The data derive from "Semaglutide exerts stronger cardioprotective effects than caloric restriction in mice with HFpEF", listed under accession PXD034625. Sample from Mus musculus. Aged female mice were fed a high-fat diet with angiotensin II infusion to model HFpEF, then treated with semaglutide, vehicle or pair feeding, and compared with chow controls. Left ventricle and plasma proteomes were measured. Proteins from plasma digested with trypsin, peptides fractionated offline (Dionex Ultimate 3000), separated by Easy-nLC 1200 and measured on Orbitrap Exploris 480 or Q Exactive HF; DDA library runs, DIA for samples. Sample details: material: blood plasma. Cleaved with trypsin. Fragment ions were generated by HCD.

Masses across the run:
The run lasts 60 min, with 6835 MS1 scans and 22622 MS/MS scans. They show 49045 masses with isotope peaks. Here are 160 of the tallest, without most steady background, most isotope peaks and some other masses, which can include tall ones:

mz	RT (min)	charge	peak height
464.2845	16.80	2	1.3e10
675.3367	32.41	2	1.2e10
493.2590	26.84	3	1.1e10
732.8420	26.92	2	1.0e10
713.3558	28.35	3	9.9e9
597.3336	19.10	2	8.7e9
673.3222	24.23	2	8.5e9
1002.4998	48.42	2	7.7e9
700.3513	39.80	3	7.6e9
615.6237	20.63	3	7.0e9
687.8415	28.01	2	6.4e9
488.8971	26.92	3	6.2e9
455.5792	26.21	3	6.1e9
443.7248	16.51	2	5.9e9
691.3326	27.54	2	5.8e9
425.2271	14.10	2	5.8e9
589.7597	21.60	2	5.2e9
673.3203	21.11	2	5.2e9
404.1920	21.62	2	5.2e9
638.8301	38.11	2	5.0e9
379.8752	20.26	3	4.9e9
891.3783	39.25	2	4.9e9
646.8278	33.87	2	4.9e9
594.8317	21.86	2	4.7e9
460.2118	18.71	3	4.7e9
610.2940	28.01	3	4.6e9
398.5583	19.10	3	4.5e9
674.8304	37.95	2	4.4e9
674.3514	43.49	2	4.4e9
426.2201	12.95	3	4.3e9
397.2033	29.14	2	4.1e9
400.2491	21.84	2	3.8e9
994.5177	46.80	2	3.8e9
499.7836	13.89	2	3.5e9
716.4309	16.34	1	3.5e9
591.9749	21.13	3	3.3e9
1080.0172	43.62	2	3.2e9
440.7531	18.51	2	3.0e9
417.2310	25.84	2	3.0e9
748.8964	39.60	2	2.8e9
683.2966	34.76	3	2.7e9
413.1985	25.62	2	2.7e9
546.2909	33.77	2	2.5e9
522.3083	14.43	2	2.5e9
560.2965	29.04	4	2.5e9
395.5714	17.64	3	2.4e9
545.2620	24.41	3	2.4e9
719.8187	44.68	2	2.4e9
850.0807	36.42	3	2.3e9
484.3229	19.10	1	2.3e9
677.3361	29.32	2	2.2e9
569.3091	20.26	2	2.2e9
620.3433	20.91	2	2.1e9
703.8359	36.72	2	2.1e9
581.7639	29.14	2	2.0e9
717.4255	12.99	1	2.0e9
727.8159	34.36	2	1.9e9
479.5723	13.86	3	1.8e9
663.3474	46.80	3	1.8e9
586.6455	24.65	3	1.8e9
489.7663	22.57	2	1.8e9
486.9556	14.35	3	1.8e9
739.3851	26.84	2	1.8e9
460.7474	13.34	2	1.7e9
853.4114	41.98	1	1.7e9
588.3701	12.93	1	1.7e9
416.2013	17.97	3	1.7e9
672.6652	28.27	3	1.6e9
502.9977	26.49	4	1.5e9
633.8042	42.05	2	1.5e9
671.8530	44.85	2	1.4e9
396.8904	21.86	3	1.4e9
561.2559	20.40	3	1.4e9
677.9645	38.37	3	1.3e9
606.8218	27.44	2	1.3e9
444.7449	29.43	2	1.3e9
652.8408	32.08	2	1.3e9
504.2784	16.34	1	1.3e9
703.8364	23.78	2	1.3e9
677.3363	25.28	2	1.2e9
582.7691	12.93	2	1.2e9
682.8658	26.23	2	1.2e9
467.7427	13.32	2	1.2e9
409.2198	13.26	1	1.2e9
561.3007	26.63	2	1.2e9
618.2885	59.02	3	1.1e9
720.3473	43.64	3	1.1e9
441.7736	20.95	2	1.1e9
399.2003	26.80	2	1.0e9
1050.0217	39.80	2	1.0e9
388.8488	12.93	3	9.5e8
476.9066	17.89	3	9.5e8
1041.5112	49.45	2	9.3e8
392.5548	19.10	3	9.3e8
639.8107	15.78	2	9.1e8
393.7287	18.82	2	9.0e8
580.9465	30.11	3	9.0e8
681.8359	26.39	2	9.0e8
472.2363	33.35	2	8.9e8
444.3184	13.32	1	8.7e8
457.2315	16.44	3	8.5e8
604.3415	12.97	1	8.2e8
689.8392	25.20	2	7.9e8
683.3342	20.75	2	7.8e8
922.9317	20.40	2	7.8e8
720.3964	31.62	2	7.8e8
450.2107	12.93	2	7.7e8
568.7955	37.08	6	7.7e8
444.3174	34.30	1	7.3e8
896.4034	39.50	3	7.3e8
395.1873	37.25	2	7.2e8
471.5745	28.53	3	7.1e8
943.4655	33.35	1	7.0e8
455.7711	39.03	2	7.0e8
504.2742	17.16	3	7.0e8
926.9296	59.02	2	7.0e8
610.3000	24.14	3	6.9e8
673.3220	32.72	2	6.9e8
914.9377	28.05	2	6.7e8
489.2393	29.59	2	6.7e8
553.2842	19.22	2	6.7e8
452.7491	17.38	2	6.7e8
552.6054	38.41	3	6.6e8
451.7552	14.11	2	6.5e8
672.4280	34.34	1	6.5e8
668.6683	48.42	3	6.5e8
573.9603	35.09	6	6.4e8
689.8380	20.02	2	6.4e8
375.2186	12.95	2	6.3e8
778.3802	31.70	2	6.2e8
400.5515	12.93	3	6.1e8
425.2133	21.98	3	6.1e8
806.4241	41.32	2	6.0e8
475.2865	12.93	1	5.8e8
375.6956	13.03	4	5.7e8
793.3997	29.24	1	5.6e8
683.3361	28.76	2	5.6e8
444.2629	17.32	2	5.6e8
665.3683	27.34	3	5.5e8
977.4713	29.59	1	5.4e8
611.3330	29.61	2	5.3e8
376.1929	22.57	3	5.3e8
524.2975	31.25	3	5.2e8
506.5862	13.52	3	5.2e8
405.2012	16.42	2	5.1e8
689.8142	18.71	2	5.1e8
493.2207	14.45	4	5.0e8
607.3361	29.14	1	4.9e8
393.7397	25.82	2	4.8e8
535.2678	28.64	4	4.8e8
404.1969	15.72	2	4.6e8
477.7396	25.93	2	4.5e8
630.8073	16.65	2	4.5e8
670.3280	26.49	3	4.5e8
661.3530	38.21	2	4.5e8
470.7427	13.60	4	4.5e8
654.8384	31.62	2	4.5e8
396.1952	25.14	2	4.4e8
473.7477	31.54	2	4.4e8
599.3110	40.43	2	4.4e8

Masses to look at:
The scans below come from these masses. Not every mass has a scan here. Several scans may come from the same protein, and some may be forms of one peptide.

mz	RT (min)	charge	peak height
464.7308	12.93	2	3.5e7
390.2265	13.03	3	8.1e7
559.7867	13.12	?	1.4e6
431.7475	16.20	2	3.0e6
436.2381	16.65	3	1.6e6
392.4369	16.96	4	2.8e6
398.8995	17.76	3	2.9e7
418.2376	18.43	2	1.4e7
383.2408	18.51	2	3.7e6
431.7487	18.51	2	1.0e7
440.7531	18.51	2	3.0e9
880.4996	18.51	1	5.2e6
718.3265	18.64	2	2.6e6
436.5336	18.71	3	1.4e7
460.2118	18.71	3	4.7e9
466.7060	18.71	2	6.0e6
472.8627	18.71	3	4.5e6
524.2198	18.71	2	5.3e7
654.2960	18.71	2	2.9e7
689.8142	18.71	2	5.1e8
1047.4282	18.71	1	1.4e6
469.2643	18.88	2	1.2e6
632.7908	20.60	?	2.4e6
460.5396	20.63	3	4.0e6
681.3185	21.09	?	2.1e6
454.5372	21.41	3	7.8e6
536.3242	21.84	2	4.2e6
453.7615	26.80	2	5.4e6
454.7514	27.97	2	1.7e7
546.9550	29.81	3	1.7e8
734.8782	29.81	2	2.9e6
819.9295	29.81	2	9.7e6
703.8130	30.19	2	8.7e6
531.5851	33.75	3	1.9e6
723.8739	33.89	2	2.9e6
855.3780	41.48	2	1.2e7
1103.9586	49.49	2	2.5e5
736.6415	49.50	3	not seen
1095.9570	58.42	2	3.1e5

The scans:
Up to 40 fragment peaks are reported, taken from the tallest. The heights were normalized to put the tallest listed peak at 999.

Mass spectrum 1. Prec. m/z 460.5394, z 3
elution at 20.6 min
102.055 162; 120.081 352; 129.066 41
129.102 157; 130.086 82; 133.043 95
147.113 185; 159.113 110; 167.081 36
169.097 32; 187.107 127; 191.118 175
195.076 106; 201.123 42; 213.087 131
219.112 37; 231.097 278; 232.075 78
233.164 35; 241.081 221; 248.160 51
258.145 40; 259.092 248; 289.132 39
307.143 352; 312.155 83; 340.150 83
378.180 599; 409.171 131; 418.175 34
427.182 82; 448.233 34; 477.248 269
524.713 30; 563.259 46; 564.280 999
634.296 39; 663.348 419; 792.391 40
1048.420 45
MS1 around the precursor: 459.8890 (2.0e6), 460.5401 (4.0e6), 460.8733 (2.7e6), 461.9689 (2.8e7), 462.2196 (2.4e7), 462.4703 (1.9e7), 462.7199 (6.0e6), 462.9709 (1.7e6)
Marked peaks: y1 at 147.113, y2 at 248.160, y8 at 1048.420, y8++ at 524.713, b2 at 219.112, y1-H2O at 129.102, y1-NH3 at 130.086, y6-H2O++ at 378.180, a2 at 191.118, imm(F) at 120.081, imm(C(cam)) at 133.043
Plausible peptides:
* AFIDC[+57.0215]C[+57.0215]N[+0.9840]HITK 50%

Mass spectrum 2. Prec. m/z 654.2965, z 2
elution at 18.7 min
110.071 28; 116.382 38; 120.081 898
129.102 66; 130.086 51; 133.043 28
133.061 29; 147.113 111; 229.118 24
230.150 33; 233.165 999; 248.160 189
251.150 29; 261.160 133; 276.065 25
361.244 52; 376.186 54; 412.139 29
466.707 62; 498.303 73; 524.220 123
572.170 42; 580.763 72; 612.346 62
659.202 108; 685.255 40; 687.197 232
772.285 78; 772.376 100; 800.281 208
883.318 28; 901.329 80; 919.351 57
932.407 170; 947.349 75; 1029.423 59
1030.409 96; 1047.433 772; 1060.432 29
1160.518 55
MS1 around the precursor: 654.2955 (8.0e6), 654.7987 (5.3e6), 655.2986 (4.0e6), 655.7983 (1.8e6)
Marked peaks: y1 at 147.113, y2 at 248.160, y3 at 361.244, y4 at 498.303, y5 at 612.346, y6 at 772.376, y7 at 932.407, y7++ at 466.707, y8 at 1047.433, y8++ at 524.220, y9 at 1160.518, y9++ at 580.763, b2 at 261.160, b3 at 376.186, b7 at 947.349, b8 at 1060.432, y1-H2O at 129.102, y1-NH3 at 130.086, y2-H2O at 230.150, y8-H2O at 1029.423, y8-NH3 at 1030.409, a2 at 233.165, a7 at 919.351, internal ID at 229.118, internal HI at 251.150, internal DC[+57.0215] at 276.065, internal C[+57.0215]NH at 412.139, internal C[+57.0215]C[+57.0215]NH at 572.170, imm(H) at 110.071, imm(F) at 120.081, imm(C(cam)) at 133.043
Plausible peptides:
* FIDC[+57.0215]C[+57.0215]NHITK 99%

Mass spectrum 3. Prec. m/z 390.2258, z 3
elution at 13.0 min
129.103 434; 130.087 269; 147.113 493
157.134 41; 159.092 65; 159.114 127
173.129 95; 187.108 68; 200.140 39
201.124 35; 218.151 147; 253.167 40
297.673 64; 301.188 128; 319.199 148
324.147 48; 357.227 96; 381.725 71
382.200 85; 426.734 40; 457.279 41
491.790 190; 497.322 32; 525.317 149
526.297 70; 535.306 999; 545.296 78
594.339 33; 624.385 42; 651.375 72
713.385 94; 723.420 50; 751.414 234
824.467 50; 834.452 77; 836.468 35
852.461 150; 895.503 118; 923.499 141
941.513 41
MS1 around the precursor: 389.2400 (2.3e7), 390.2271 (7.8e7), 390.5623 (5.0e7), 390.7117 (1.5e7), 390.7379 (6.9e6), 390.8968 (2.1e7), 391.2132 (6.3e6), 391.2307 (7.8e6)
Marked peaks: y1 at 147.113, y2 at 218.151, y3 at 319.199, y5 at 545.296, y7 at 713.385, y9++ at 491.790, y10++ at 535.306, b2 at 187.108, b6 at 624.385, y1-H2O at 129.103, y1-NH3 at 130.087, y2-H2O at 200.140, y2-NH3 at 201.124, y3-H2O at 301.188, y8-NH3 at 852.461, y8-NH3++ at 426.734, y10-H2O++ at 526.297, a2 at 159.114, internal SIR at 357.227
Plausible peptides:
* VSIRPAPETAK 90%

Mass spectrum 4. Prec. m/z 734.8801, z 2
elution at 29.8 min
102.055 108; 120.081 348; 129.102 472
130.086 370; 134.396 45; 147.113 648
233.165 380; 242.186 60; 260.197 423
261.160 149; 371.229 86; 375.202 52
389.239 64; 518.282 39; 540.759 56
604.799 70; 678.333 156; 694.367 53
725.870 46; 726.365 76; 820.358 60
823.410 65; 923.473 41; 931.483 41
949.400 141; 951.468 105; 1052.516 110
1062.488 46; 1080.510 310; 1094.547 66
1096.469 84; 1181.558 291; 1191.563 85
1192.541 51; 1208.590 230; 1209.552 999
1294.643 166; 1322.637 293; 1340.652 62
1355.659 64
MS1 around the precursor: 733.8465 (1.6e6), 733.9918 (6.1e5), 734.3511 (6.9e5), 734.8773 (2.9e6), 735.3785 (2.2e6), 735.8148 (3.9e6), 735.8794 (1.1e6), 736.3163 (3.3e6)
Marked peaks: y1 at 147.113, y2 at 260.197, y3 at 389.239, y4 at 518.282, y7 at 931.483, y8 at 1094.547, y9 at 1208.590, y9++ at 604.799, y10 at 1355.659, y10++ at 678.333, b2 at 261.160, b3 at 375.202, b5 at 694.367, b6 at 823.410, b7 at 951.468, b8 at 1080.510, b8++ at 540.759, b9 at 1209.552, b10 at 1322.637, y1-H2O at 129.102, y1-NH3 at 130.086, y2-H2O at 242.186, y3-H2O at 371.229, a2 at 233.165, a7 at 923.473, a8 at 1052.516, a9 at 1181.558, a10 at 1294.643, p-H2O++ at 725.870, p-NH3++ at 726.365, imm(E) at 102.055, imm(F) at 120.081
Plausible peptides:
* LFNYREQEELK 90%

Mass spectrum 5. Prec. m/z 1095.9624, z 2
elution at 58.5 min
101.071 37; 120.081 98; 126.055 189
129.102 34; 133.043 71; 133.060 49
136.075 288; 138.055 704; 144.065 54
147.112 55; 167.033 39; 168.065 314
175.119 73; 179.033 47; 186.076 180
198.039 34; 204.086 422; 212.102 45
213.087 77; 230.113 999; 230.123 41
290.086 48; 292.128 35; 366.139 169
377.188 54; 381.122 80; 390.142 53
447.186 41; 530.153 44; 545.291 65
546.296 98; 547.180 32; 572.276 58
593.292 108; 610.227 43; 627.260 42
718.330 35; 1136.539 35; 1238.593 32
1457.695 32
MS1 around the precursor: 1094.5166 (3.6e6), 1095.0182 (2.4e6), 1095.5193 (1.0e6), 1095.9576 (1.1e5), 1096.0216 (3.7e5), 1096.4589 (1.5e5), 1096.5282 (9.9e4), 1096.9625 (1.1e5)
Marked peaks: y1 at 133.060, y2 at 230.113, y3 at 390.142, y5 at 610.227, b4 at 547.180, y2-H2O at 212.102, y2-NH3 at 213.087, b4-NH3 at 530.153, a1 at 101.071, internal YGC[+57.0215] at 381.122, internal ESMV at 447.186, imm(F) at 120.081, imm(C(cam)) at 133.043, imm(Y) at 136.075
Plausible peptides:
* QC[+57.0215]EELGAFTESMVVYGC[+57.0215]PN 90%

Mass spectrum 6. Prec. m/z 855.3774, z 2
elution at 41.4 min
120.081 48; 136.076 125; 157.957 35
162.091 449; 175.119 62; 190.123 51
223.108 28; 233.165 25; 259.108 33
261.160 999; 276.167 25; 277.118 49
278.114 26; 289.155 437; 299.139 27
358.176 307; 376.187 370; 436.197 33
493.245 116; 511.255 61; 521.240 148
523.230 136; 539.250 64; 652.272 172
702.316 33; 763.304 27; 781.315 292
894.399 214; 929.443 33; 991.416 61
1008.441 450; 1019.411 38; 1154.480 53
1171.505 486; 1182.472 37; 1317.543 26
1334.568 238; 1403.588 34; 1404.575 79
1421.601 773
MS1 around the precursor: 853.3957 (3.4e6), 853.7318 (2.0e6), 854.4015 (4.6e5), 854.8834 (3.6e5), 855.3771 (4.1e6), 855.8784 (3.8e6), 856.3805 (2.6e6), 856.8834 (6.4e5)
Marked peaks: y1 at 175.119, y2 at 276.167, y3 at 436.197, y4 at 523.230, y5 at 652.272, y6 at 781.315, y7 at 894.399, y8 at 1008.441, y9 at 1171.505, y10 at 1334.568, y11 at 1421.601, b2 at 289.155, b3 at 376.187, b4 at 539.250, b5 at 702.316, b7 at 929.443, y6-H2O at 763.304, y8-NH3 at 991.416, y9-NH3 at 1154.480, y10-NH3 at 1317.543, y11-H2O at 1403.588, y11-NH3 at 1404.575, b3-H2O at 358.176, b4-H2O at 521.240, a2 at 261.160, a4 at 511.255, internal YN at 278.114, imm(Y) at 136.076
Plausible peptides:
* [+26.0157]-VYSYYNLEESC[+57.0215]TR 70%

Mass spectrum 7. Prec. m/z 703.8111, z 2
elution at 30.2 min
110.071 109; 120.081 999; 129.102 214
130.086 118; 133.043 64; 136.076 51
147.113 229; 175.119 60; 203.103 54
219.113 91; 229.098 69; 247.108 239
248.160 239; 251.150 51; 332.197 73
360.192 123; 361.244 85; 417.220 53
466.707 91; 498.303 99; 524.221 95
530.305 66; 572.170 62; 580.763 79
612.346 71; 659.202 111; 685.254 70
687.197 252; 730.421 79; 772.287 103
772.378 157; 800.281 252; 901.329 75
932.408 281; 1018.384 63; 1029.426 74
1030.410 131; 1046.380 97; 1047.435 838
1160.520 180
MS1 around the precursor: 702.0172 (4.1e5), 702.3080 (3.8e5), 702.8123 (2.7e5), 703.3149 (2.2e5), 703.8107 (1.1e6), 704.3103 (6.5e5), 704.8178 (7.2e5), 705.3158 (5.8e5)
Relative to scan 2, this peptide measures about 99.03 Da heavier. Shared peaks include scan 2's y5, y6, y7, y7++, y8, y8++, y9 and y9++. Moved by the same mass: scan 2's b2 to 360.192 (b3 here), b7 to 1046.380 (b8 here).
Marked peaks: y1 at 147.113, y2 at 248.160, y3 at 361.244, y4 at 498.303, y5 at 612.346, y6 at 772.378, y7 at 932.408, y7++ at 466.707, y8 at 1047.435, y8++ at 524.221, y9 at 1160.520, y9++ at 580.763, b2 at 247.108, b3 at 360.192, b8 at 1046.380, y1-H2O at 129.102, y1-NH3 at 130.086, y8-H2O at 1029.426, y8-NH3 at 1030.410, b2-H2O at 229.098, a2 at 219.113, a3 at 332.197, a8 at 1018.384, internal HI at 251.150, internal C[+57.0215]C[+57.0215]NH at 572.170, imm(H) at 110.071, imm(F) at 120.081, imm(C(cam)) at 133.043
Plausible peptides:
* [+27.9949]-AFIDC[+57.0215]C[+57.0215]NHITK 85%

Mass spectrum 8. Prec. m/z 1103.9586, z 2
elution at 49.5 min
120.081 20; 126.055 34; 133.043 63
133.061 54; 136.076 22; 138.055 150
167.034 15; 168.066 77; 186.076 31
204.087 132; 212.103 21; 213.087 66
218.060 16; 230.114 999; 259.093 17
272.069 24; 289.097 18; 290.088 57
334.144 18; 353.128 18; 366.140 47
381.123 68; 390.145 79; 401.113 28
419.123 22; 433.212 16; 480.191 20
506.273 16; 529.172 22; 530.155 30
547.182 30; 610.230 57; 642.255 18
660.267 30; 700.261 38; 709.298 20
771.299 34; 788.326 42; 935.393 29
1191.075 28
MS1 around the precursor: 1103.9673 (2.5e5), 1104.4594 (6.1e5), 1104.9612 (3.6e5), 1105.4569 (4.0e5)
Relative to scan 5, this peptide measures about 15.99 Da heavier. The peaks in common include scan 5's b4, y1, y2, y3 and y5.
Marked peaks: y1 at 133.061, y2 at 230.114, y3 at 390.145, y5 at 610.230, y6 at 709.298, b2 at 289.097, b4 at 547.182, b5 at 660.267, b7 at 788.326, b8 at 935.393, y2-H2O at 212.103, y2-NH3 at 213.087, b2-NH3 at 272.069, b3-NH3 at 401.113, b4-H2O at 529.172, b4-NH3 at 530.155, b5-H2O at 642.255, b6-NH3 at 700.261, b7-NH3 at 771.299, internal GC[+57.0215] at 218.060, internal EE at 259.093, internal SM[+15.9949]V at 334.144, internal YGC[+57.0215] at 381.123, internal C[+57.0215]EE at 419.123, internal SM[+15.9949]VV at 433.212, internal VYGC[+57.0215] at 480.191, imm(F) at 120.081, imm(C(cam)) at 133.043, imm(Y) at 136.076
Plausible peptides:
* QC[+57.0215]EELGAFTESM[+15.9949]VVYGC[+57.0215]PN 99%

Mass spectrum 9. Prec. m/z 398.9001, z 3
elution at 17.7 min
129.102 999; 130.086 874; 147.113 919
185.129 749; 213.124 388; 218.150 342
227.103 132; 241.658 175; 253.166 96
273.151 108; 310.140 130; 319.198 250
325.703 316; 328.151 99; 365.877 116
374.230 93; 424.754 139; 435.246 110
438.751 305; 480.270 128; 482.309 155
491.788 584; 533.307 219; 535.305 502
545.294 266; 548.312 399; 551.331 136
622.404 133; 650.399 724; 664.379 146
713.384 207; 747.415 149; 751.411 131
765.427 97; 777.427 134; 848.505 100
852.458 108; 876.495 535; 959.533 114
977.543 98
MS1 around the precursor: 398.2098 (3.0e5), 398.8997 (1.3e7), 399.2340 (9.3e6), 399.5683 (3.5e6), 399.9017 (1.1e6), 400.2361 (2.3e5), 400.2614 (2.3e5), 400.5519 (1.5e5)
Compared with scan 3, this peptide measures about 26.02 Da heavier. Recurring here: scan 3's y1, y2, y3, y5, y7, y9++ and y10++. Shifted by that mass: that scan's b6 to 650.399.
Marked peaks: y1 at 147.113, y2 at 218.150, y3 at 319.198, y5 at 545.294, y5++ at 273.151, y7 at 713.384, y8++ at 435.246, y9++ at 491.788, y10++ at 535.305, b2 at 213.124, b4 at 482.309, b4++ at 241.658, b6 at 650.399, b6++ at 325.703, b7++ at 374.230, b8 at 876.495, b8++ at 438.751, b9 at 977.543, y1-H2O at 129.102, y1-NH3 at 130.086, y8-NH3 at 852.458, b9-H2O at 959.533, b9-H2O++ at 480.270, a2 at 185.129, a6 at 622.404, a8 at 848.505, internal PE at 227.103, internal PET-H2O at 310.140, internal PET at 328.151
Plausible peptides:
* [+26.0157]-VSIRPAPETAK 80%

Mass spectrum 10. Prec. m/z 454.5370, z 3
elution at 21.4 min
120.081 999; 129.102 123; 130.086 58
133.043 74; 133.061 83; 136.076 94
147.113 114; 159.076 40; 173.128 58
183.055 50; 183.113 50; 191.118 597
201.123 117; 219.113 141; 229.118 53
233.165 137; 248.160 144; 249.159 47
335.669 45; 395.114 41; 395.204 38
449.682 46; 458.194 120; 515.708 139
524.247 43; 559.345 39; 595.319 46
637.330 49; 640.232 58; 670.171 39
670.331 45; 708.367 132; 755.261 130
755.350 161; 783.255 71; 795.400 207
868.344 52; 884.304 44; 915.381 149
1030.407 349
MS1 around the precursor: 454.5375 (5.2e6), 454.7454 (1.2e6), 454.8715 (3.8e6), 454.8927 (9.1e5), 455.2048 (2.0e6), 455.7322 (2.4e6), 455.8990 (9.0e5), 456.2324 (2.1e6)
Marked peaks: y1 at 147.113, y2 at 248.160, y5 at 595.319, y6 at 755.350, y7 at 915.381, y7++ at 458.194, y8 at 1030.407, y8++ at 515.708, b2 at 219.113, y1-H2O at 129.102, y1-NH3 at 130.086, y7-NH3++ at 449.682, a2 at 191.118, internal ID-CO at 201.123, internal ID at 229.118, internal C[+57.0215]N[-17.0265]H at 395.114, imm(F) at 120.081, imm(C(cam)) at 133.043
Plausible peptides:
* AFIDC[+57.0215]C[+57.0215]N[-17.0265]HITK 70%

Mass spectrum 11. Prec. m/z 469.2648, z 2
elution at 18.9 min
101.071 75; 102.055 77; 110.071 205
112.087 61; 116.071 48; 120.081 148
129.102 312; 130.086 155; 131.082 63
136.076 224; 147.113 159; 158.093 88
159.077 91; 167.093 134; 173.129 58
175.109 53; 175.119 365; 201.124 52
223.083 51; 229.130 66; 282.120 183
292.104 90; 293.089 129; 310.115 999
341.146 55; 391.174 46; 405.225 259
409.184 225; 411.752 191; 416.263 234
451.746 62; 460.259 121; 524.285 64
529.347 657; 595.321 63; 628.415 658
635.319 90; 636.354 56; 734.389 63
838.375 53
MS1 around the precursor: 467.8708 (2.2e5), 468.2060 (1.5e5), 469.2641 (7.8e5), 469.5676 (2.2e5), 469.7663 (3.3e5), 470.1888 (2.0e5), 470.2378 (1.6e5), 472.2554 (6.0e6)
Marked peaks: y1 at 175.119, y4 at 416.263, y5 at 529.347, y6 at 628.415, y7++ at 411.752, b2 at 310.115, b3 at 409.184, y1-NH3 at 158.093, y2-NH3 at 229.130, b2-H2O at 292.104, b3-H2O at 391.174, a2 at 282.120, p-H2O++ at 460.259, imm(H) at 110.071, imm(R-NH3) at 112.087
Plausible peptides:
* DH[+57.0215]VLGLAR 70%

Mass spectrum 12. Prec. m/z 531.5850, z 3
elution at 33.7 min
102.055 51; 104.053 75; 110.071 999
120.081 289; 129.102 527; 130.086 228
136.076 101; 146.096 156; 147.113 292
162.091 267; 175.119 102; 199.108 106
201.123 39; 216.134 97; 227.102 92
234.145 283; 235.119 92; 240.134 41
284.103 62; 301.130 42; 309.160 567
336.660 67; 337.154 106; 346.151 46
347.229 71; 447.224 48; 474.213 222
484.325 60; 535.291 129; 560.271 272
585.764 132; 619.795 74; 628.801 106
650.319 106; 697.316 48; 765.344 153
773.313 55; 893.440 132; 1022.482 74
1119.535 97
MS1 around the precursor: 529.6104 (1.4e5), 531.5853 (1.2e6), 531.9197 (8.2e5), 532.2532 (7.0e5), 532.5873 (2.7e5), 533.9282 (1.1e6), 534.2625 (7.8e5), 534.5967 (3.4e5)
Marked peaks: y1 at 147.113, y2 at 234.145, y3 at 347.229, y5 at 535.291, y6 at 650.319, y7 at 765.344, y8 at 893.440, y8++ at 447.224, y9 at 1022.482, y10 at 1119.535, y10++ at 560.271, y11++ at 628.801, b2 at 337.154, b3 at 474.213, y1-H2O at 129.102, y1-NH3 at 130.086, y2-H2O at 216.134, y11-H2O++ at 619.795, a1 at 146.096, a2 at 309.160, internal PE-CO at 199.108, internal LS at 201.123, internal PE at 227.102, internal HP at 235.119, internal YH at 301.130, imm(E) at 102.055, imm(M) at 104.053, imm(H) at 110.071, imm(F) at 120.081, imm(Y) at 136.076
Plausible peptides:
* [+26.0157]-FYHPEKDDGMLSK 85%

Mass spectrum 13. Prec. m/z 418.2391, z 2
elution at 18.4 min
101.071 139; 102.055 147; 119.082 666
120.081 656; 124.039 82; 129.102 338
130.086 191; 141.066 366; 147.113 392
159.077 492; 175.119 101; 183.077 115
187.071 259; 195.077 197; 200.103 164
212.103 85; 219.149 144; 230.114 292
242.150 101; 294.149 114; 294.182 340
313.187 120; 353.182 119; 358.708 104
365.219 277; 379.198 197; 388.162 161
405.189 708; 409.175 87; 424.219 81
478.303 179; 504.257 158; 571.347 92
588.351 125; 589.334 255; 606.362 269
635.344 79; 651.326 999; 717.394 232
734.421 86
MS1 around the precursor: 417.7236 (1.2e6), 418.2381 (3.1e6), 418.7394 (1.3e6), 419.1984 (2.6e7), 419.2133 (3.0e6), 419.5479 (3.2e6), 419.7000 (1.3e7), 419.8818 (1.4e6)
Marked peaks: y1 at 147.113, y2 at 294.182, y3 at 365.219, y4 at 478.303, y5 at 606.362, y6 at 734.421, b2 at 230.114, y1-H2O at 129.102, y1-NH3 at 130.086, y5-NH3 at 589.334, y6-NH3 at 717.394, b2-H2O at 212.103, internal QLA at 313.187, imm(Q) at 101.071, imm(F) at 120.081
Plausible peptides:
* TQQLAFK 99%

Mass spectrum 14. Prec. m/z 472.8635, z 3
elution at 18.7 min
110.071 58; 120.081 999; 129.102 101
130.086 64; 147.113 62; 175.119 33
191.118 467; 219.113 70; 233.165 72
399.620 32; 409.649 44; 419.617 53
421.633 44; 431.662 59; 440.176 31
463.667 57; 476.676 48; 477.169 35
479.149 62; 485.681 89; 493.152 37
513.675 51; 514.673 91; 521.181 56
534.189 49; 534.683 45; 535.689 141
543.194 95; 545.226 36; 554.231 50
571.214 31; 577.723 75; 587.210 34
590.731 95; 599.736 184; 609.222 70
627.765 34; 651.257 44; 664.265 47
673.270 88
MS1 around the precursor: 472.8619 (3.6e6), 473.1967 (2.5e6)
Marked peaks: y1 at 147.113, y8++ at 543.194, y9++ at 599.736, y10++ at 673.270, b2 at 219.113, y1-H2O at 129.102, y1-NH3 at 130.086, y8-H2O++ at 534.189, y8-NH3++ at 534.683, y9-H2O++ at 590.731, y10-H2O++ at 664.265, a2 at 191.118, imm(H) at 110.071, imm(F) at 120.081
Plausible peptides:
* AFIDC[+57.0215]C[+57.0215]NHITK with a calcium ion in place of two protons (+37.947 Da) (unlocalised) 40%

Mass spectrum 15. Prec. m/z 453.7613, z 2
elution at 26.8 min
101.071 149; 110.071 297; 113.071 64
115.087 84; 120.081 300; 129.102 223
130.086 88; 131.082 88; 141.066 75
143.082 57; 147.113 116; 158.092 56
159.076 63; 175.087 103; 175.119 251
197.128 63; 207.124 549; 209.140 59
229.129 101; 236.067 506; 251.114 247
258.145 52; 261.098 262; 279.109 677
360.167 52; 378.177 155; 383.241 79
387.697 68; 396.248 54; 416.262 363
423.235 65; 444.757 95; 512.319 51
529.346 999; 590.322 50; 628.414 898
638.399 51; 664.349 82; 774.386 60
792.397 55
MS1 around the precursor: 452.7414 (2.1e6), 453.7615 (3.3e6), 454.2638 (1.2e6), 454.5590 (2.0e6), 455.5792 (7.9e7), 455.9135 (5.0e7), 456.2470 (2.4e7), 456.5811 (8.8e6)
Marked peaks: y1 at 175.119, y4 at 416.262, y5 at 529.346, y6 at 628.414, y7++ at 383.241, b2 at 279.109, b3 at 378.177, y1-NH3 at 158.092, y2-NH3 at 229.129, y5-NH3 at 512.319, b2-H2O at 261.098, b3-H2O at 360.167, a2 at 251.114, p-H2O++ at 444.757, imm(H) at 110.071
Plausible peptides:
* [+26.0157]-DHVLGLAR 85%

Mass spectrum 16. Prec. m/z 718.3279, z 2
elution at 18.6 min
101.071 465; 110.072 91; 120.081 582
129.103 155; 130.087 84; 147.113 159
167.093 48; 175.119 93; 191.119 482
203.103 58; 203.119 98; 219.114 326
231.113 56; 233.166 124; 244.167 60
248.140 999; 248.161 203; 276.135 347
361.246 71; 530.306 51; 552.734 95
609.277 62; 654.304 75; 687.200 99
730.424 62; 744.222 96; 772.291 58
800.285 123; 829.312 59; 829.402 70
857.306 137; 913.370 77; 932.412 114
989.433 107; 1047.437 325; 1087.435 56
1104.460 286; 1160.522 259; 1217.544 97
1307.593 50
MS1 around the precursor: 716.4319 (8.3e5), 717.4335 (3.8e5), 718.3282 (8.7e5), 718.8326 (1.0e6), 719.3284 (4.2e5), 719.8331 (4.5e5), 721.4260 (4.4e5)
Against scan 7, this peptide measures about 29.03 Da heavier. Recurring here: scan 7's y1, y2 and y3.
Marked peaks: y1 at 147.113, y2 at 248.161, y3 at 361.246, y6 at 829.402, y7 at 989.433, y8 at 1104.460, y8++ at 552.734, y9 at 1217.544, y9++ at 609.277, b2 at 219.114, y1-H2O at 129.103, y1-NH3 at 130.087, y8-NH3 at 1087.435, a2 at 191.119, imm(H) at 110.072, imm(F) at 120.081
Plausible peptides:
* AFIDC[+57.0215]C[+57.0215]NH[+57.0215]ITK 70%

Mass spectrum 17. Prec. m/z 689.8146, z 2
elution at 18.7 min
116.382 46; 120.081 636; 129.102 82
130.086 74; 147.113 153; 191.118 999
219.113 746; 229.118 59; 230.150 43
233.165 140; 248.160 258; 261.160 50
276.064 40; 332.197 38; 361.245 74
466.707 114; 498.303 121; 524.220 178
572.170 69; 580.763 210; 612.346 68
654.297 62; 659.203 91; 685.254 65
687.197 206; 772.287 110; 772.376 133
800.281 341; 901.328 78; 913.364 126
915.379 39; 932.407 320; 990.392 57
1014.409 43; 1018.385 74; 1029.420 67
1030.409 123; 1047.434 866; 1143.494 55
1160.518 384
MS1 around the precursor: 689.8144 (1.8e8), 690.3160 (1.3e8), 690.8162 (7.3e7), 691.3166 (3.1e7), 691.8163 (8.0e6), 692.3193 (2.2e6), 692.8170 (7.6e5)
Compared with scan 7, this peptide measures about 27.99 Da lighter. Shared peaks include scan 7's y5, y6, y7, y7++, y8, y8++, y9 and y9++. Moved by the same mass: scan 7's b2 to 219.113, b3 to 332.197, b8 to 1018.385.
Marked peaks: y1 at 147.113, y2 at 248.160, y3 at 361.245, y4 at 498.303, y5 at 612.346, y6 at 772.376, y7 at 932.407, y7++ at 466.707, y8 at 1047.434, y8++ at 524.220, y9 at 1160.518, y9++ at 580.763, y10++ at 654.297, b2 at 219.113, b3 at 332.197, b8 at 1018.385, y1-H2O at 129.102, y1-NH3 at 130.086, y2-H2O at 230.150, y7-NH3 at 915.379, y8-H2O at 1029.420, y8-NH3 at 1030.409, y9-NH3 at 1143.494, a2 at 191.118, a8 at 990.392, internal ID at 229.118, internal FI-CO at 233.165, internal FI at 261.160, internal DC[+57.0215] at 276.064, internal C[+57.0215]C[+57.0215]NH at 572.170, imm(F) at 120.081
Plausible peptides:
* AFIDC[+57.0215]C[+57.0215]NHITK 99%

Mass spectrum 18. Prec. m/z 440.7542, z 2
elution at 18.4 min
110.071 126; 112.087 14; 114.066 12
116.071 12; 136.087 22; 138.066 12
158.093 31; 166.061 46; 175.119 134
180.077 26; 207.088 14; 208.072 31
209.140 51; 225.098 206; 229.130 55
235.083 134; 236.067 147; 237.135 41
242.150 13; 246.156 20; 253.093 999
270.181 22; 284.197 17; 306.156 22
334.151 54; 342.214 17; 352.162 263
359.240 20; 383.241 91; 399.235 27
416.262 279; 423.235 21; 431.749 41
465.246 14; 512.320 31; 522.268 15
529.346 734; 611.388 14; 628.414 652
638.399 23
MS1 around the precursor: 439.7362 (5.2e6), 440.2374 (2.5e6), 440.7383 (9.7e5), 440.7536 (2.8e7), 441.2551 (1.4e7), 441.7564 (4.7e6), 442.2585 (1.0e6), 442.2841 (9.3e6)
Compared with scan 15, this peptide measures about 26.01 Da lighter. Shared peaks include scan 15's y1, y4, y5, y6 and y7++. Shifted by that mass: that scan's b2 to 253.093, b3 to 352.162.
Marked peaks: y1 at 175.119, y2 at 246.156, y3 at 359.240, y4 at 416.262, y5 at 529.346, y6 at 628.414, y7++ at 383.241, b2 at 253.093, b3 at 352.162, b4 at 465.246, b5 at 522.268, y1-NH3 at 158.093, y2-NH3 at 229.130, y3-NH3 at 342.214, y4-NH3 at 399.235, y5-NH3 at 512.320, y6-NH3 at 611.388, b2-H2O at 235.083, b3-H2O at 334.151, a2 at 225.098, p-H2O++ at 431.749, internal HV-CO at 209.140, internal HV at 237.135, internal GLA at 242.150, internal VLG at 270.181, internal LGL at 284.197, imm(H) at 110.071, imm(R-NH3) at 112.087
Plausible peptides:
* DHVLGLAR 99%

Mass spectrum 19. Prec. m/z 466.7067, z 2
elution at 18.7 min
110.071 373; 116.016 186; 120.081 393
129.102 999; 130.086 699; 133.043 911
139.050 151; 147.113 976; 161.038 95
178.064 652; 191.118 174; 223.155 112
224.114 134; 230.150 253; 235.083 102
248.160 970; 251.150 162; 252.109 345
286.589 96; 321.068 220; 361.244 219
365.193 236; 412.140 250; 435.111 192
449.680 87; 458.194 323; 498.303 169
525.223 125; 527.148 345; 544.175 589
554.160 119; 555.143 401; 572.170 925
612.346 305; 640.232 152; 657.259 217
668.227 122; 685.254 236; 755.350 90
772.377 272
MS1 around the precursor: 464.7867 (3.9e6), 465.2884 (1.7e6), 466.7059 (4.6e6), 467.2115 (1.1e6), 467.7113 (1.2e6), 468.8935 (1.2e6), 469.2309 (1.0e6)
Compared with scan 2, the neutral mass is about 375.18 Da lighter. The two peak together, so the shorter may have broken off the longer in the ion source. Recurring here: that scan's y1, y2, y3, y4, y5 and y6. Shifted by that mass: that scan's b7 to 572.170 (b4 here), b8 to 685.254 (b5 here).
Marked peaks: y1 at 147.113, y2 at 248.160, y3 at 361.244, y4 at 498.303, y5 at 612.346, y6 at 772.377, b2 at 321.068, b3 at 435.111, b4 at 572.170, b4++ at 286.589, b5 at 685.254, y1-H2O at 129.102, y1-NH3 at 130.086, y2-H2O at 230.150, y6-NH3 at 755.350, b4-H2O at 554.160, b4-NH3 at 555.143, b5-NH3 at 668.227, a1 at 133.043, a4 at 544.175, a5 at 657.259, p-NH3++ at 458.194, internal HI-CO at 223.155, internal NH-CO at 224.114, internal HI at 251.150, internal NH at 252.109, internal NHI at 365.193, internal C[+57.0215]NH at 412.140, internal C[+57.0215]NHI at 525.223, imm(H) at 110.071
Plausible peptides:
* C[+57.0215]C[+57.0215]NHITK 99%

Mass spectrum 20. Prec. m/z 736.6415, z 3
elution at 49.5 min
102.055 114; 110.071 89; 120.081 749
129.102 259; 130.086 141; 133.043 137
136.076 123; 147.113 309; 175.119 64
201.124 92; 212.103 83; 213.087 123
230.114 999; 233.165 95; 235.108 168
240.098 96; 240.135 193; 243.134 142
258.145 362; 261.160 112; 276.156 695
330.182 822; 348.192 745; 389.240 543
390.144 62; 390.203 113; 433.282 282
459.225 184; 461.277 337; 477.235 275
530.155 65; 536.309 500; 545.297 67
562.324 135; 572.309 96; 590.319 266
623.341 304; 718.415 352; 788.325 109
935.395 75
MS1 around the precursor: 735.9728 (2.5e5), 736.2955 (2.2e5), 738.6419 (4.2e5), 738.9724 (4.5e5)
Marked peaks: y2 at 230.114, y3 at 390.144, b7 at 788.325, b8 at 935.395, y2-H2O at 212.103, y2-NH3 at 213.087, b4-NH3 at 530.155, imm(E) at 102.055, imm(F) at 120.081, imm(C(cam)) at 133.043, imm(Y) at 136.076
Plausible peptides:
* QC[+57.0215]EELGAFTESM[+15.9949]VVYGC[+57.0215]PN selected as M+1 60%

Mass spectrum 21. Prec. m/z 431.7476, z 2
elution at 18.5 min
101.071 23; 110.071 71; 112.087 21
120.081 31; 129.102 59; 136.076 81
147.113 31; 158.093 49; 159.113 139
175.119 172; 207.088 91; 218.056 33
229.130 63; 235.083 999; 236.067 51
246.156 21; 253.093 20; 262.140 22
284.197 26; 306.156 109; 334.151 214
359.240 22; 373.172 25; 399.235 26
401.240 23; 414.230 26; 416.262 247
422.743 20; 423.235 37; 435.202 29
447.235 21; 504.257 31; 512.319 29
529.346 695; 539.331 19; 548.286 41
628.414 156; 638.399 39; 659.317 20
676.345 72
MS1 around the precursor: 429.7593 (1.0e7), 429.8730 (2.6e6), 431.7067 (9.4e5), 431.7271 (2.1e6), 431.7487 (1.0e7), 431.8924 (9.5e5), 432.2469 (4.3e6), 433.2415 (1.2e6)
Relative to scan 18, the neutral mass is about 18.01 Da lighter. The peaks in common include scan 18's y1, y2, y3, y4, y5 and y6. Moved by the same mass: that scan's b2 to 235.083, b3 to 334.151, b4 to 447.235, b5 to 504.257.
Marked peaks: y1 at 175.119, y2 at 246.156, y3 at 359.240, y4 at 416.262, y5 at 529.346, y6 at 628.414, b2 at 235.083, b3 at 334.151, b4 at 447.235, b5 at 504.257, y1-NH3 at 158.093, y2-NH3 at 229.130, y4-NH3 at 399.235, y5-NH3 at 512.319, a2 at 207.088, a3 at 306.156, p-H2O++ at 422.743, p-NH3++ at 423.235, internal LGL at 284.197, imm(H) at 110.071, imm(R-NH3) at 112.087
Plausible peptides:
* D[-18.0106]HVLGLAR 90%

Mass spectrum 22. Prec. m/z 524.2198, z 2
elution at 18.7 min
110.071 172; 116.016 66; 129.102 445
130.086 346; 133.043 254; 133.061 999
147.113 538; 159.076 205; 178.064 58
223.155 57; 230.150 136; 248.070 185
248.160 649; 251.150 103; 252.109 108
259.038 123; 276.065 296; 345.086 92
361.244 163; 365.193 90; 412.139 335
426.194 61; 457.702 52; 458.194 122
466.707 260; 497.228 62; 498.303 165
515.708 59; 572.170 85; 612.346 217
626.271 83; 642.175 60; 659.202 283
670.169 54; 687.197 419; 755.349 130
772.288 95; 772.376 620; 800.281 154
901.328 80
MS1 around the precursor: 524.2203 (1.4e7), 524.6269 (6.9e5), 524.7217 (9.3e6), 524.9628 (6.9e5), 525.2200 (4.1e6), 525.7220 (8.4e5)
Relative to scan 19, the neutral mass is about 115.03 Da heavier. The two peak together, so the shorter may have broken off the longer in the ion source. Shared peaks include that scan's y1, y2, y3, y4, y5 and y6. Moved by the same mass: that scan's b4 to 687.197 (b5 here), b5 to 800.281 (b6 here).
Marked peaks: y1 at 147.113, y2 at 248.160, y3 at 361.244, y4 at 498.303, y5 at 612.346, y6 at 772.376, y7++ at 466.707, b2 at 276.065, b5 at 687.197, b6 at 800.281, b7 at 901.328, y1-H2O at 129.102, y1-NH3 at 130.086, y2-H2O at 230.150, y6-NH3 at 755.349, y7-H2O++ at 457.702, y7-NH3++ at 458.194, b5-NH3 at 670.169, a2 at 248.070, a5 at 659.202, a6 at 772.288, p-NH3++ at 515.708, internal HI-CO at 223.155, internal HI at 251.150, internal NH at 252.109, internal NHI at 365.193, internal C[+57.0215]NH at 412.139, internal C[+57.0215]C[+57.0215]NH at 572.170, imm(H) at 110.071, imm(C(cam)) at 133.043
Plausible peptides:
* DC[+57.0215]C[+57.0215]NHITK 99%

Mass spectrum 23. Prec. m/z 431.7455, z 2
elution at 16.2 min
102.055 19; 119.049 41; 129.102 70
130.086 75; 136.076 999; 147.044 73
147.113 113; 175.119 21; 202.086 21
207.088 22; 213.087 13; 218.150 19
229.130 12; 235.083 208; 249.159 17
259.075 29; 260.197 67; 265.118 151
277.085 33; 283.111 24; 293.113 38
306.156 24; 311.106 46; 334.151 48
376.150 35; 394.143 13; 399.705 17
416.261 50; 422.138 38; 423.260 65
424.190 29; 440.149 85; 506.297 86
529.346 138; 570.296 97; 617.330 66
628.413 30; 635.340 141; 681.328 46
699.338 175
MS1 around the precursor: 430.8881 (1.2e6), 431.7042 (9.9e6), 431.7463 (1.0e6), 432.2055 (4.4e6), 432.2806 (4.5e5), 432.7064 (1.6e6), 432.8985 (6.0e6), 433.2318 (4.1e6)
Same precursor as scan 21, but 2 min earlier. Shared peaks include scan 21's b2, b3, y1, y4, y5 and y6.
Marked peaks: y1 at 175.119, y4 at 416.261, y5 at 529.346, y6 at 628.413, b2 at 235.083, b3 at 334.151, y2-NH3 at 229.130, a2 at 207.088, a3 at 306.156
Plausible peptides:
* D[-18.0106]HVLGLAR 90%

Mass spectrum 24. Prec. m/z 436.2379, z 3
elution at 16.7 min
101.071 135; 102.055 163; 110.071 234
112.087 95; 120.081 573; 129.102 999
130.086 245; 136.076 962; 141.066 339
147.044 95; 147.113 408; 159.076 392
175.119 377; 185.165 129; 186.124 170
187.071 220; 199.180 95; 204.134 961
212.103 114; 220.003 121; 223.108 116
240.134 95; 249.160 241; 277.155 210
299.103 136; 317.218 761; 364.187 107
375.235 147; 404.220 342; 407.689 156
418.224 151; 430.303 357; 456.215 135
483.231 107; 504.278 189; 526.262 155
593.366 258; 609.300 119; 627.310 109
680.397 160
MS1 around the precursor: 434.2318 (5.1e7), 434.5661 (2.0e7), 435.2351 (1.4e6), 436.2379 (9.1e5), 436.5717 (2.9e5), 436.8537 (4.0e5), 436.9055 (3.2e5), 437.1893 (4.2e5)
Marked peaks: y1 at 147.113, y2 at 204.134, y3 at 317.218, y4 at 430.303, y5 at 593.366, y6 at 680.397, b2 at 187.071, b5 at 526.262, b6 at 627.310, y1-H2O at 129.102, y1-NH3 at 130.086, y2-H2O at 186.124, b6-H2O at 609.300, a2 at 159.076, internal PN at 212.103, internal YI-CO at 249.160, internal YI at 277.155, internal SYI at 364.187, imm(E) at 102.055, imm(Y) at 136.076
Plausible peptides:
* GEKPNTSYIIGK 99%

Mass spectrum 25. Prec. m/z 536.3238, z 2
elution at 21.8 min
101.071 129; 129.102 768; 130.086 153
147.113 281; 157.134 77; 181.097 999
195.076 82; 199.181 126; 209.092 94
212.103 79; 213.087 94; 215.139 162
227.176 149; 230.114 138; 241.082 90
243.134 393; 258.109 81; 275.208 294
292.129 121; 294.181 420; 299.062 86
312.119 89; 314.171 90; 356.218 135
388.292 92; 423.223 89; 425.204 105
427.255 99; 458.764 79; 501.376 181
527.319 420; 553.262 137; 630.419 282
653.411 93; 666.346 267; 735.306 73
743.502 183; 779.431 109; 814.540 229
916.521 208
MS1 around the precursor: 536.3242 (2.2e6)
Marked peaks: y1 at 147.113, y2 at 275.208, y3 at 388.292, y4 at 501.376, y5 at 630.419, y6 at 743.502, y7 at 814.540, b2 at 258.109, y1-H2O at 129.102, y1-NH3 at 130.086, b2-NH3 at 241.082, b3-NH3 at 312.119, b4-NH3 at 425.204, b5-H2O at 553.262, b6-H2O at 666.346, b7-H2O at 779.431, a1 at 101.071, a2 at 230.114, p-H2O++ at 527.319, internal LI-CO at 199.181, internal LE-CO at 215.139, internal LI at 227.176, internal LE at 243.134, internal EAL at 314.171, internal LEL at 356.218, internal ALEL at 427.255
Plausible peptides:
* QEALELIKK 99%

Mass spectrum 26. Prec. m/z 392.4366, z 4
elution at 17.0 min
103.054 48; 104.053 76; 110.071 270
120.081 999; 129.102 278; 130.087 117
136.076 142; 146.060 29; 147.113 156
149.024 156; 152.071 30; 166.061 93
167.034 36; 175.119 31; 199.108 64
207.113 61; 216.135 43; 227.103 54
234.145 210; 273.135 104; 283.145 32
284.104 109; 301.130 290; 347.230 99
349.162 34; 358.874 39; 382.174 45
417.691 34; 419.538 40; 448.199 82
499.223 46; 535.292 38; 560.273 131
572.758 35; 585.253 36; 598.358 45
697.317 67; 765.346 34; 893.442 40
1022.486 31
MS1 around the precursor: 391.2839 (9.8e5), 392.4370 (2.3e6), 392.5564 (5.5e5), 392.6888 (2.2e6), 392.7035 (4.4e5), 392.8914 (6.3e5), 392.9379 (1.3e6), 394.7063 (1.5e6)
Compared with scan 12, this peptide measures about 26.02 Da lighter. Recurring here: scan 12's y1, y2, y3, y5, y7, y8, y9 and y10++. Moved by the same mass: that scan's b3 to 448.199.
Marked peaks: y1 at 147.113, y2 at 234.145, y3 at 347.230, y5 at 535.292, y7 at 765.346, y8 at 893.442, y9 at 1022.486, y10++ at 560.273, y11+++ at 419.538, b3 at 448.199, y1-H2O at 129.102, y1-NH3 at 130.087, y2-H2O at 216.135, a2 at 283.145, internal PE-CO at 199.108, internal PE at 227.103, internal YH-CO at 273.135, internal YH at 301.130, internal PEKDD at 585.253, imm(M) at 104.053, imm(H) at 110.071, imm(F) at 120.081, imm(Y) at 136.076
Plausible peptides:
* FYHPEKDDGMLSK 99%

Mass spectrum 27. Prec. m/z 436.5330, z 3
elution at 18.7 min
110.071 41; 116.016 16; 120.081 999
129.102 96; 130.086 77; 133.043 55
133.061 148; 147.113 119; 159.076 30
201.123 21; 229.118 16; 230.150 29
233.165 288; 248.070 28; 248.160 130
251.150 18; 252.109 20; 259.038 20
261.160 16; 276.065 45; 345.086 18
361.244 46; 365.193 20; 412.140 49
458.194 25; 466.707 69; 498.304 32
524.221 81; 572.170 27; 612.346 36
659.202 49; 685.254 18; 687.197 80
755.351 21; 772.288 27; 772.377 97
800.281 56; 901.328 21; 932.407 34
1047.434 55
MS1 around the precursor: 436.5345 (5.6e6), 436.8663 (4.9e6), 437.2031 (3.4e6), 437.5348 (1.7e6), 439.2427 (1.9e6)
The same neutral mass as scan 2, at another charge and at about the same time. Shared peaks include scan 2's y3, y4, y5, y6, y7, y7++, y8 and y8++.
Marked peaks: y1 at 147.113, y2 at 248.160, y3 at 361.244, y4 at 498.304, y5 at 612.346, y6 at 772.377, y7 at 932.407, y7++ at 466.707, y8 at 1047.434, y8++ at 524.221, b2 at 261.160, y1-H2O at 129.102, y1-NH3 at 130.086, y2-H2O at 230.150, y6-NH3 at 755.351, y7-NH3++ at 458.194, a2 at 233.165, internal ID-CO at 201.123, internal ID at 229.118, internal DC[+57.0215]-CO at 248.070, internal HI at 251.150, internal NH at 252.109, internal DC[+57.0215] at 276.065, internal NHI at 365.193, internal C[+57.0215]NH at 412.140, internal C[+57.0215]C[+57.0215]NH at 572.170, imm(H) at 110.071, imm(F) at 120.081, imm(C(cam)) at 133.043
Plausible peptides:
* FIDC[+57.0215]C[+57.0215]NHITK 99%

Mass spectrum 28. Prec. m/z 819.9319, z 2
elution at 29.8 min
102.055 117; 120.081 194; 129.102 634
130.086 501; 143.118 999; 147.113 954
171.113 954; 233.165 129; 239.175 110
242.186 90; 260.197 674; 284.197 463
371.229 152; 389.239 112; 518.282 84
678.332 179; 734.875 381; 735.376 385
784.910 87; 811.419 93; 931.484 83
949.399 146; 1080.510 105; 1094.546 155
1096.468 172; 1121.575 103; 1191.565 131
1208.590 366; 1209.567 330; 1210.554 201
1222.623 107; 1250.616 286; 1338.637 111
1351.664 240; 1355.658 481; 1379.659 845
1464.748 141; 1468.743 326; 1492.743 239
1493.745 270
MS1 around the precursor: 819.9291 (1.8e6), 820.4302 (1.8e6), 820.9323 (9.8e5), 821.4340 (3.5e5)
Relative to scan 4, this peptide measures about 170.10 Da heavier. The two peak together, so the shorter may have broken off the longer in the ion source. Recurring here: that scan's y2, y3, y4, y7, y8, y9, y10 and y10++. Shifted by that mass: scan 4's b7 to 1121.575 (b9 here), b8 to 1250.616 (b10 here), b9 to 1379.659 (b11 here), b10 to 1492.743 (b12 here).
Marked peaks: y1 at 147.113, y2 at 260.197, y3 at 389.239, y4 at 518.282, y7 at 931.484, y8 at 1094.546, y9 at 1208.590, y10 at 1355.658, y10++ at 678.332, y11 at 1468.743, y11++ at 734.875, b2 at 171.113, b3 at 284.197, b9 at 1121.575, b10 at 1250.616, b11 at 1379.659, b12 at 1492.743, y1-H2O at 129.102, y1-NH3 at 130.086, y2-H2O at 242.186, y3-H2O at 371.229, y9-NH3 at 1191.565, y10-NH3 at 1338.637, a2 at 143.118, a10 at 1222.623, a11 at 1351.664, a12 at 1464.748, p-NH3++ at 811.419, imm(E) at 102.055, imm(F) at 120.081, y11++ 13C at 735.376, b12 13C at 1493.745
Plausible peptides:
* AVLFNYREQEELK 99%

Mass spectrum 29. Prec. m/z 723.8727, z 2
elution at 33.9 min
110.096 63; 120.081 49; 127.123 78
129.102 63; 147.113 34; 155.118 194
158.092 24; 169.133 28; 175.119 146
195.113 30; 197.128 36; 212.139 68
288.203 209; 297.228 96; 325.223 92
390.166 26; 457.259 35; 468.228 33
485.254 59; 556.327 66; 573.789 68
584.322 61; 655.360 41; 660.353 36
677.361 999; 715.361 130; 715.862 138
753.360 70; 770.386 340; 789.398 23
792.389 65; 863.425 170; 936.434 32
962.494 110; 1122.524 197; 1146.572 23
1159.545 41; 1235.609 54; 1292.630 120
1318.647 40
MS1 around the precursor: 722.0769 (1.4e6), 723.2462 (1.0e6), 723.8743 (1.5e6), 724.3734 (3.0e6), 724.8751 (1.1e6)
Marked peaks: y1 at 175.119, y2 at 288.203, y5 at 677.361, y6 at 792.389, y7 at 863.425, y8 at 962.494, y9 at 1122.524, y10 at 1235.609, y11 at 1292.630, b1 at 155.118, b2 at 212.139, b3 at 325.223, b4 at 485.254, b5 at 584.322, b6 at 655.360, b7 at 770.386, b10 at 1159.545, y1-NH3 at 158.092, b2-NH3 at 195.113, b4-NH3 at 468.228, b7-NH3 at 753.360, a1 at 127.123, a3 at 297.228, a4 at 457.259, a5 at 556.327, p-NH3++ at 715.361, internal PYE at 390.166, p-NH3++ 13C at 715.862
Plausible peptides:
* [+26.0157]-KGIC[+57.0215]VADPYEIR 90%

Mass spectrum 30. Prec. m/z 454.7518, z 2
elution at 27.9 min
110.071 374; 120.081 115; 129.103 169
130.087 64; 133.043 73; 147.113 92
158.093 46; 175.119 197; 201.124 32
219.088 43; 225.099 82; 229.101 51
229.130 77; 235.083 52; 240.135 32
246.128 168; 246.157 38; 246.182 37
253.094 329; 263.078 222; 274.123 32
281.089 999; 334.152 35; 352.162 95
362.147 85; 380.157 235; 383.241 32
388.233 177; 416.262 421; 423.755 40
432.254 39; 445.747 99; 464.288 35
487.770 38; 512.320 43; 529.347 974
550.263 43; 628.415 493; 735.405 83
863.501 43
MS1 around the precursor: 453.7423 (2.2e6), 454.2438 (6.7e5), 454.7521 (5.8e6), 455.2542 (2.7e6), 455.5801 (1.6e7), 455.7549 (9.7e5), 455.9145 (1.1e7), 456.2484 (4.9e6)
Against scan 18, the neutral mass is about 28.00 Da heavier. Recurring here: that scan's y1, y2, y4, y5, y6 and y7++. Shifted by that mass: scan 18's b2 to 281.089, b3 to 380.157, b5 to 550.263.
Marked peaks: y1 at 175.119, y2 at 246.157, y4 at 416.262, y5 at 529.347, y6 at 628.415, y7++ at 383.241, b2 at 281.089, b3 at 380.157, b5 at 550.263, y1-NH3 at 158.093, y2-NH3 at 229.130, y5-NH3 at 512.320, b2-H2O at 263.078, b3-H2O at 362.147, a2 at 253.094, a3 at 352.162, p-H2O++ at 445.747, imm(H) at 110.071
Plausible peptides:
* [+27.9949]-DHVLGLAR 85%

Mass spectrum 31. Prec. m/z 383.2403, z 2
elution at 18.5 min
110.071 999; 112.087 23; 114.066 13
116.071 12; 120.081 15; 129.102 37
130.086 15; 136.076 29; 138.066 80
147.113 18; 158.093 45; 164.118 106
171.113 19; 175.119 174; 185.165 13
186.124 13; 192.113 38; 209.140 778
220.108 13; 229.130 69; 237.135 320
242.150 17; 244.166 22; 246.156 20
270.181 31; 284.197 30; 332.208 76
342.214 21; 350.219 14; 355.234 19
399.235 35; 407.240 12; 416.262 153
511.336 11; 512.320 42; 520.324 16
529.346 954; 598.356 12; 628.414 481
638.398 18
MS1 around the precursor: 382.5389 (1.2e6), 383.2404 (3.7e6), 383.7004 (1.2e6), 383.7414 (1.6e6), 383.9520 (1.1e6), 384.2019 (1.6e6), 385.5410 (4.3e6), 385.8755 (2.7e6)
Compared with scan 18, the neutral mass is about 115.03 Da lighter. The two peak together, so the shorter may have broken off the longer in the ion source. Shared peaks include that scan's y1, y2, y4, y5 and y6. Shifted by that mass: scan 18's b3 to 237.135 (b2 here), b4 to 350.219 (b3 here), b5 to 407.240 (b4 here).
Marked peaks: y1 at 175.119, y2 at 246.156, y4 at 416.262, y5 at 529.346, y6 at 628.414, b2 at 237.135, b3 at 350.219, b4 at 407.240, b5 at 520.324, y1-NH3 at 158.093, y2-NH3 at 229.130, y3-NH3 at 342.214, y4-NH3 at 399.235, y5-NH3 at 512.320, b3-H2O at 332.208, a2 at 209.140, internal LG at 171.113, internal GLA at 242.150, internal VLG at 270.181, internal LGL at 284.197, internal LGLA at 355.234, imm(H) at 110.071, imm(R-NH3) at 112.087
Plausible peptides:
* HVLGLAR 99%

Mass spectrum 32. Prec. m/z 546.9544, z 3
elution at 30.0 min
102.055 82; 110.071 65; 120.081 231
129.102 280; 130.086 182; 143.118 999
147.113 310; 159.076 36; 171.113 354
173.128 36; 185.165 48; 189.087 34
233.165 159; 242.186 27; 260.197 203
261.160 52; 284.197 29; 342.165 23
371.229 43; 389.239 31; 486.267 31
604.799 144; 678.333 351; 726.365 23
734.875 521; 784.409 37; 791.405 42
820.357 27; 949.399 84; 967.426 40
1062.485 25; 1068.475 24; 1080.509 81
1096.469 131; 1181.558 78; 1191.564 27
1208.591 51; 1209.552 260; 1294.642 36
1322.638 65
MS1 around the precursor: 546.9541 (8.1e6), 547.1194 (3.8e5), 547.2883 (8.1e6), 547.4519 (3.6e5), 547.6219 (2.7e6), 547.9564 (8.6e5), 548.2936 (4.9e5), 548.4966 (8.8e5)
The same neutral mass as scan 28, in a different charge state and at about the same time. Recurring here: scan 28's b2, b3, y1, y2, y3, y9, y10++ and y11++.
Marked peaks: y1 at 147.113, y2 at 260.197, y3 at 389.239, y9 at 1208.591, y9++ at 604.799, y10++ at 678.333, y11++ at 734.875, y12++ at 784.409, b2 at 171.113, b3 at 284.197, y1-H2O at 129.102, y1-NH3 at 130.086, y2-H2O at 242.186, y3-H2O at 371.229, y9-NH3 at 1191.564, y11-NH3++ at 726.365, a2 at 143.118, internal LF-CO at 233.165, internal LF at 261.160, imm(E) at 102.055, imm(F) at 120.081
Plausible peptides:
* AVLFNYREQEELK 99%

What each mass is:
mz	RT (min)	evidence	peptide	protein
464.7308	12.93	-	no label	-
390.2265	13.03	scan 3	VSIRPAPETAK	C3
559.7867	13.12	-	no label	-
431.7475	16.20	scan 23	D[-18.0106]HVLGLAR	C3
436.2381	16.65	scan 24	GEKPNTSYIIGK	C3
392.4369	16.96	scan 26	FYHPEKDDGMLSK	C3
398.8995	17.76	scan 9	[+26.0157]-VSIRPAPETAK (uncertain)	C3, if the peptide is right
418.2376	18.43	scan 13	TQQLAFK	C3
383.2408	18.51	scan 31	HVLGLAR	C3
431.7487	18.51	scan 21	D[-18.0106]HVLGLAR	C3
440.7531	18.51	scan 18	DHVLGLAR	C3
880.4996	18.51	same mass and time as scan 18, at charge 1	DHVLGLAR	C3
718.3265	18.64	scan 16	AFIDC[+57.0215]C[+57.0215]NH[+57.0215]ITK (uncertain)	C3, if the peptide is right
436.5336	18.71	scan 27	FIDC[+57.0215]C[+57.0215]NHITK	C3
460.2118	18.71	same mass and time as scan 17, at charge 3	AFIDC[+57.0215]C[+57.0215]NHITK	C3
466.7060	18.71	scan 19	C[+57.0215]C[+57.0215]NHITK	C3
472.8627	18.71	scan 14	AFIDC[+57.0215]C[+57.0215]NHITK + a calcium ion in place of two protons (+37.947 Da) (site open) (only a guess)	C3, if the peptide is right
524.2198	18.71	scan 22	DC[+57.0215]C[+57.0215]NHITK	C3
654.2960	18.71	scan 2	FIDC[+57.0215]C[+57.0215]NHITK	C3
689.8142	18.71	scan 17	AFIDC[+57.0215]C[+57.0215]NHITK	C3
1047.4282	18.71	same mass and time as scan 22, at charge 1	DC[+57.0215]C[+57.0215]NHITK	C3
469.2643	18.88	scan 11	DH[+57.0215]VLGLAR (uncertain)	C3, if the peptide is right
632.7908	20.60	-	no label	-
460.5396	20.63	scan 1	AFIDC[+57.0215]C[+57.0215]N[+0.9840]HITK (only a guess)	C3, if the peptide is right
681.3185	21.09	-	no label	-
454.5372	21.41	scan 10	AFIDC[+57.0215]C[+57.0215]N[-17.0265]HITK (uncertain)	C3, if the peptide is right
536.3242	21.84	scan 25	QEALELIKK	C3
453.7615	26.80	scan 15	[+26.0157]-DHVLGLAR	C3
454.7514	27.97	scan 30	[+27.9949]-DHVLGLAR	C3
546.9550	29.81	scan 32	AVLFNYREQEELK	C3
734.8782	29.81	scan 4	LFNYREQEELK	C3
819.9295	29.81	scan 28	AVLFNYREQEELK	C3
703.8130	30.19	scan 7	[+27.9949]-AFIDC[+57.0215]C[+57.0215]NHITK	C3
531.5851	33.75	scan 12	[+26.0157]-FYHPEKDDGMLSK	C3
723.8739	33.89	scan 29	[+26.0157]-KGIC[+57.0215]VADPYEIR	C3
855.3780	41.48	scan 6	[+26.0157]-VYSYYNLEESC[+57.0215]TR (uncertain)	C3, if the peptide is right
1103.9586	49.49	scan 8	QC[+57.0215]EELGAFTESM[+15.9949]VVYGC[+57.0215]PN	C3
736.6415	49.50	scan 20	QC[+57.0215]EELGAFTESM[+15.9949]VVYGC[+57.0215]PN selected as M+1 (uncertain)	C3, if the peptide is right
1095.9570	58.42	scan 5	QC[+57.0215]EELGAFTESMVVYGC[+57.0215]PN	C3

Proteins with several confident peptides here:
- Scans 2, 3, 4, 5, 7, 8, 12, 13, 15, 17, 18, 19, 21, 22, 23, 24, 25, 26, 27, 28, 29, 30, 31 and 32: 15 peptides of Complement C3 (C3, P01027). These scans cover residues 723-733, 741-748, 813-824, 849-861, 1043-1051, 1054-1060, 1365-1375, 1492-1504, 1613-1624 and 1645-1663 of its 1663 residues. Scans 1, 6, 9, 10, 11, 14, 16 and 20 may belong here too.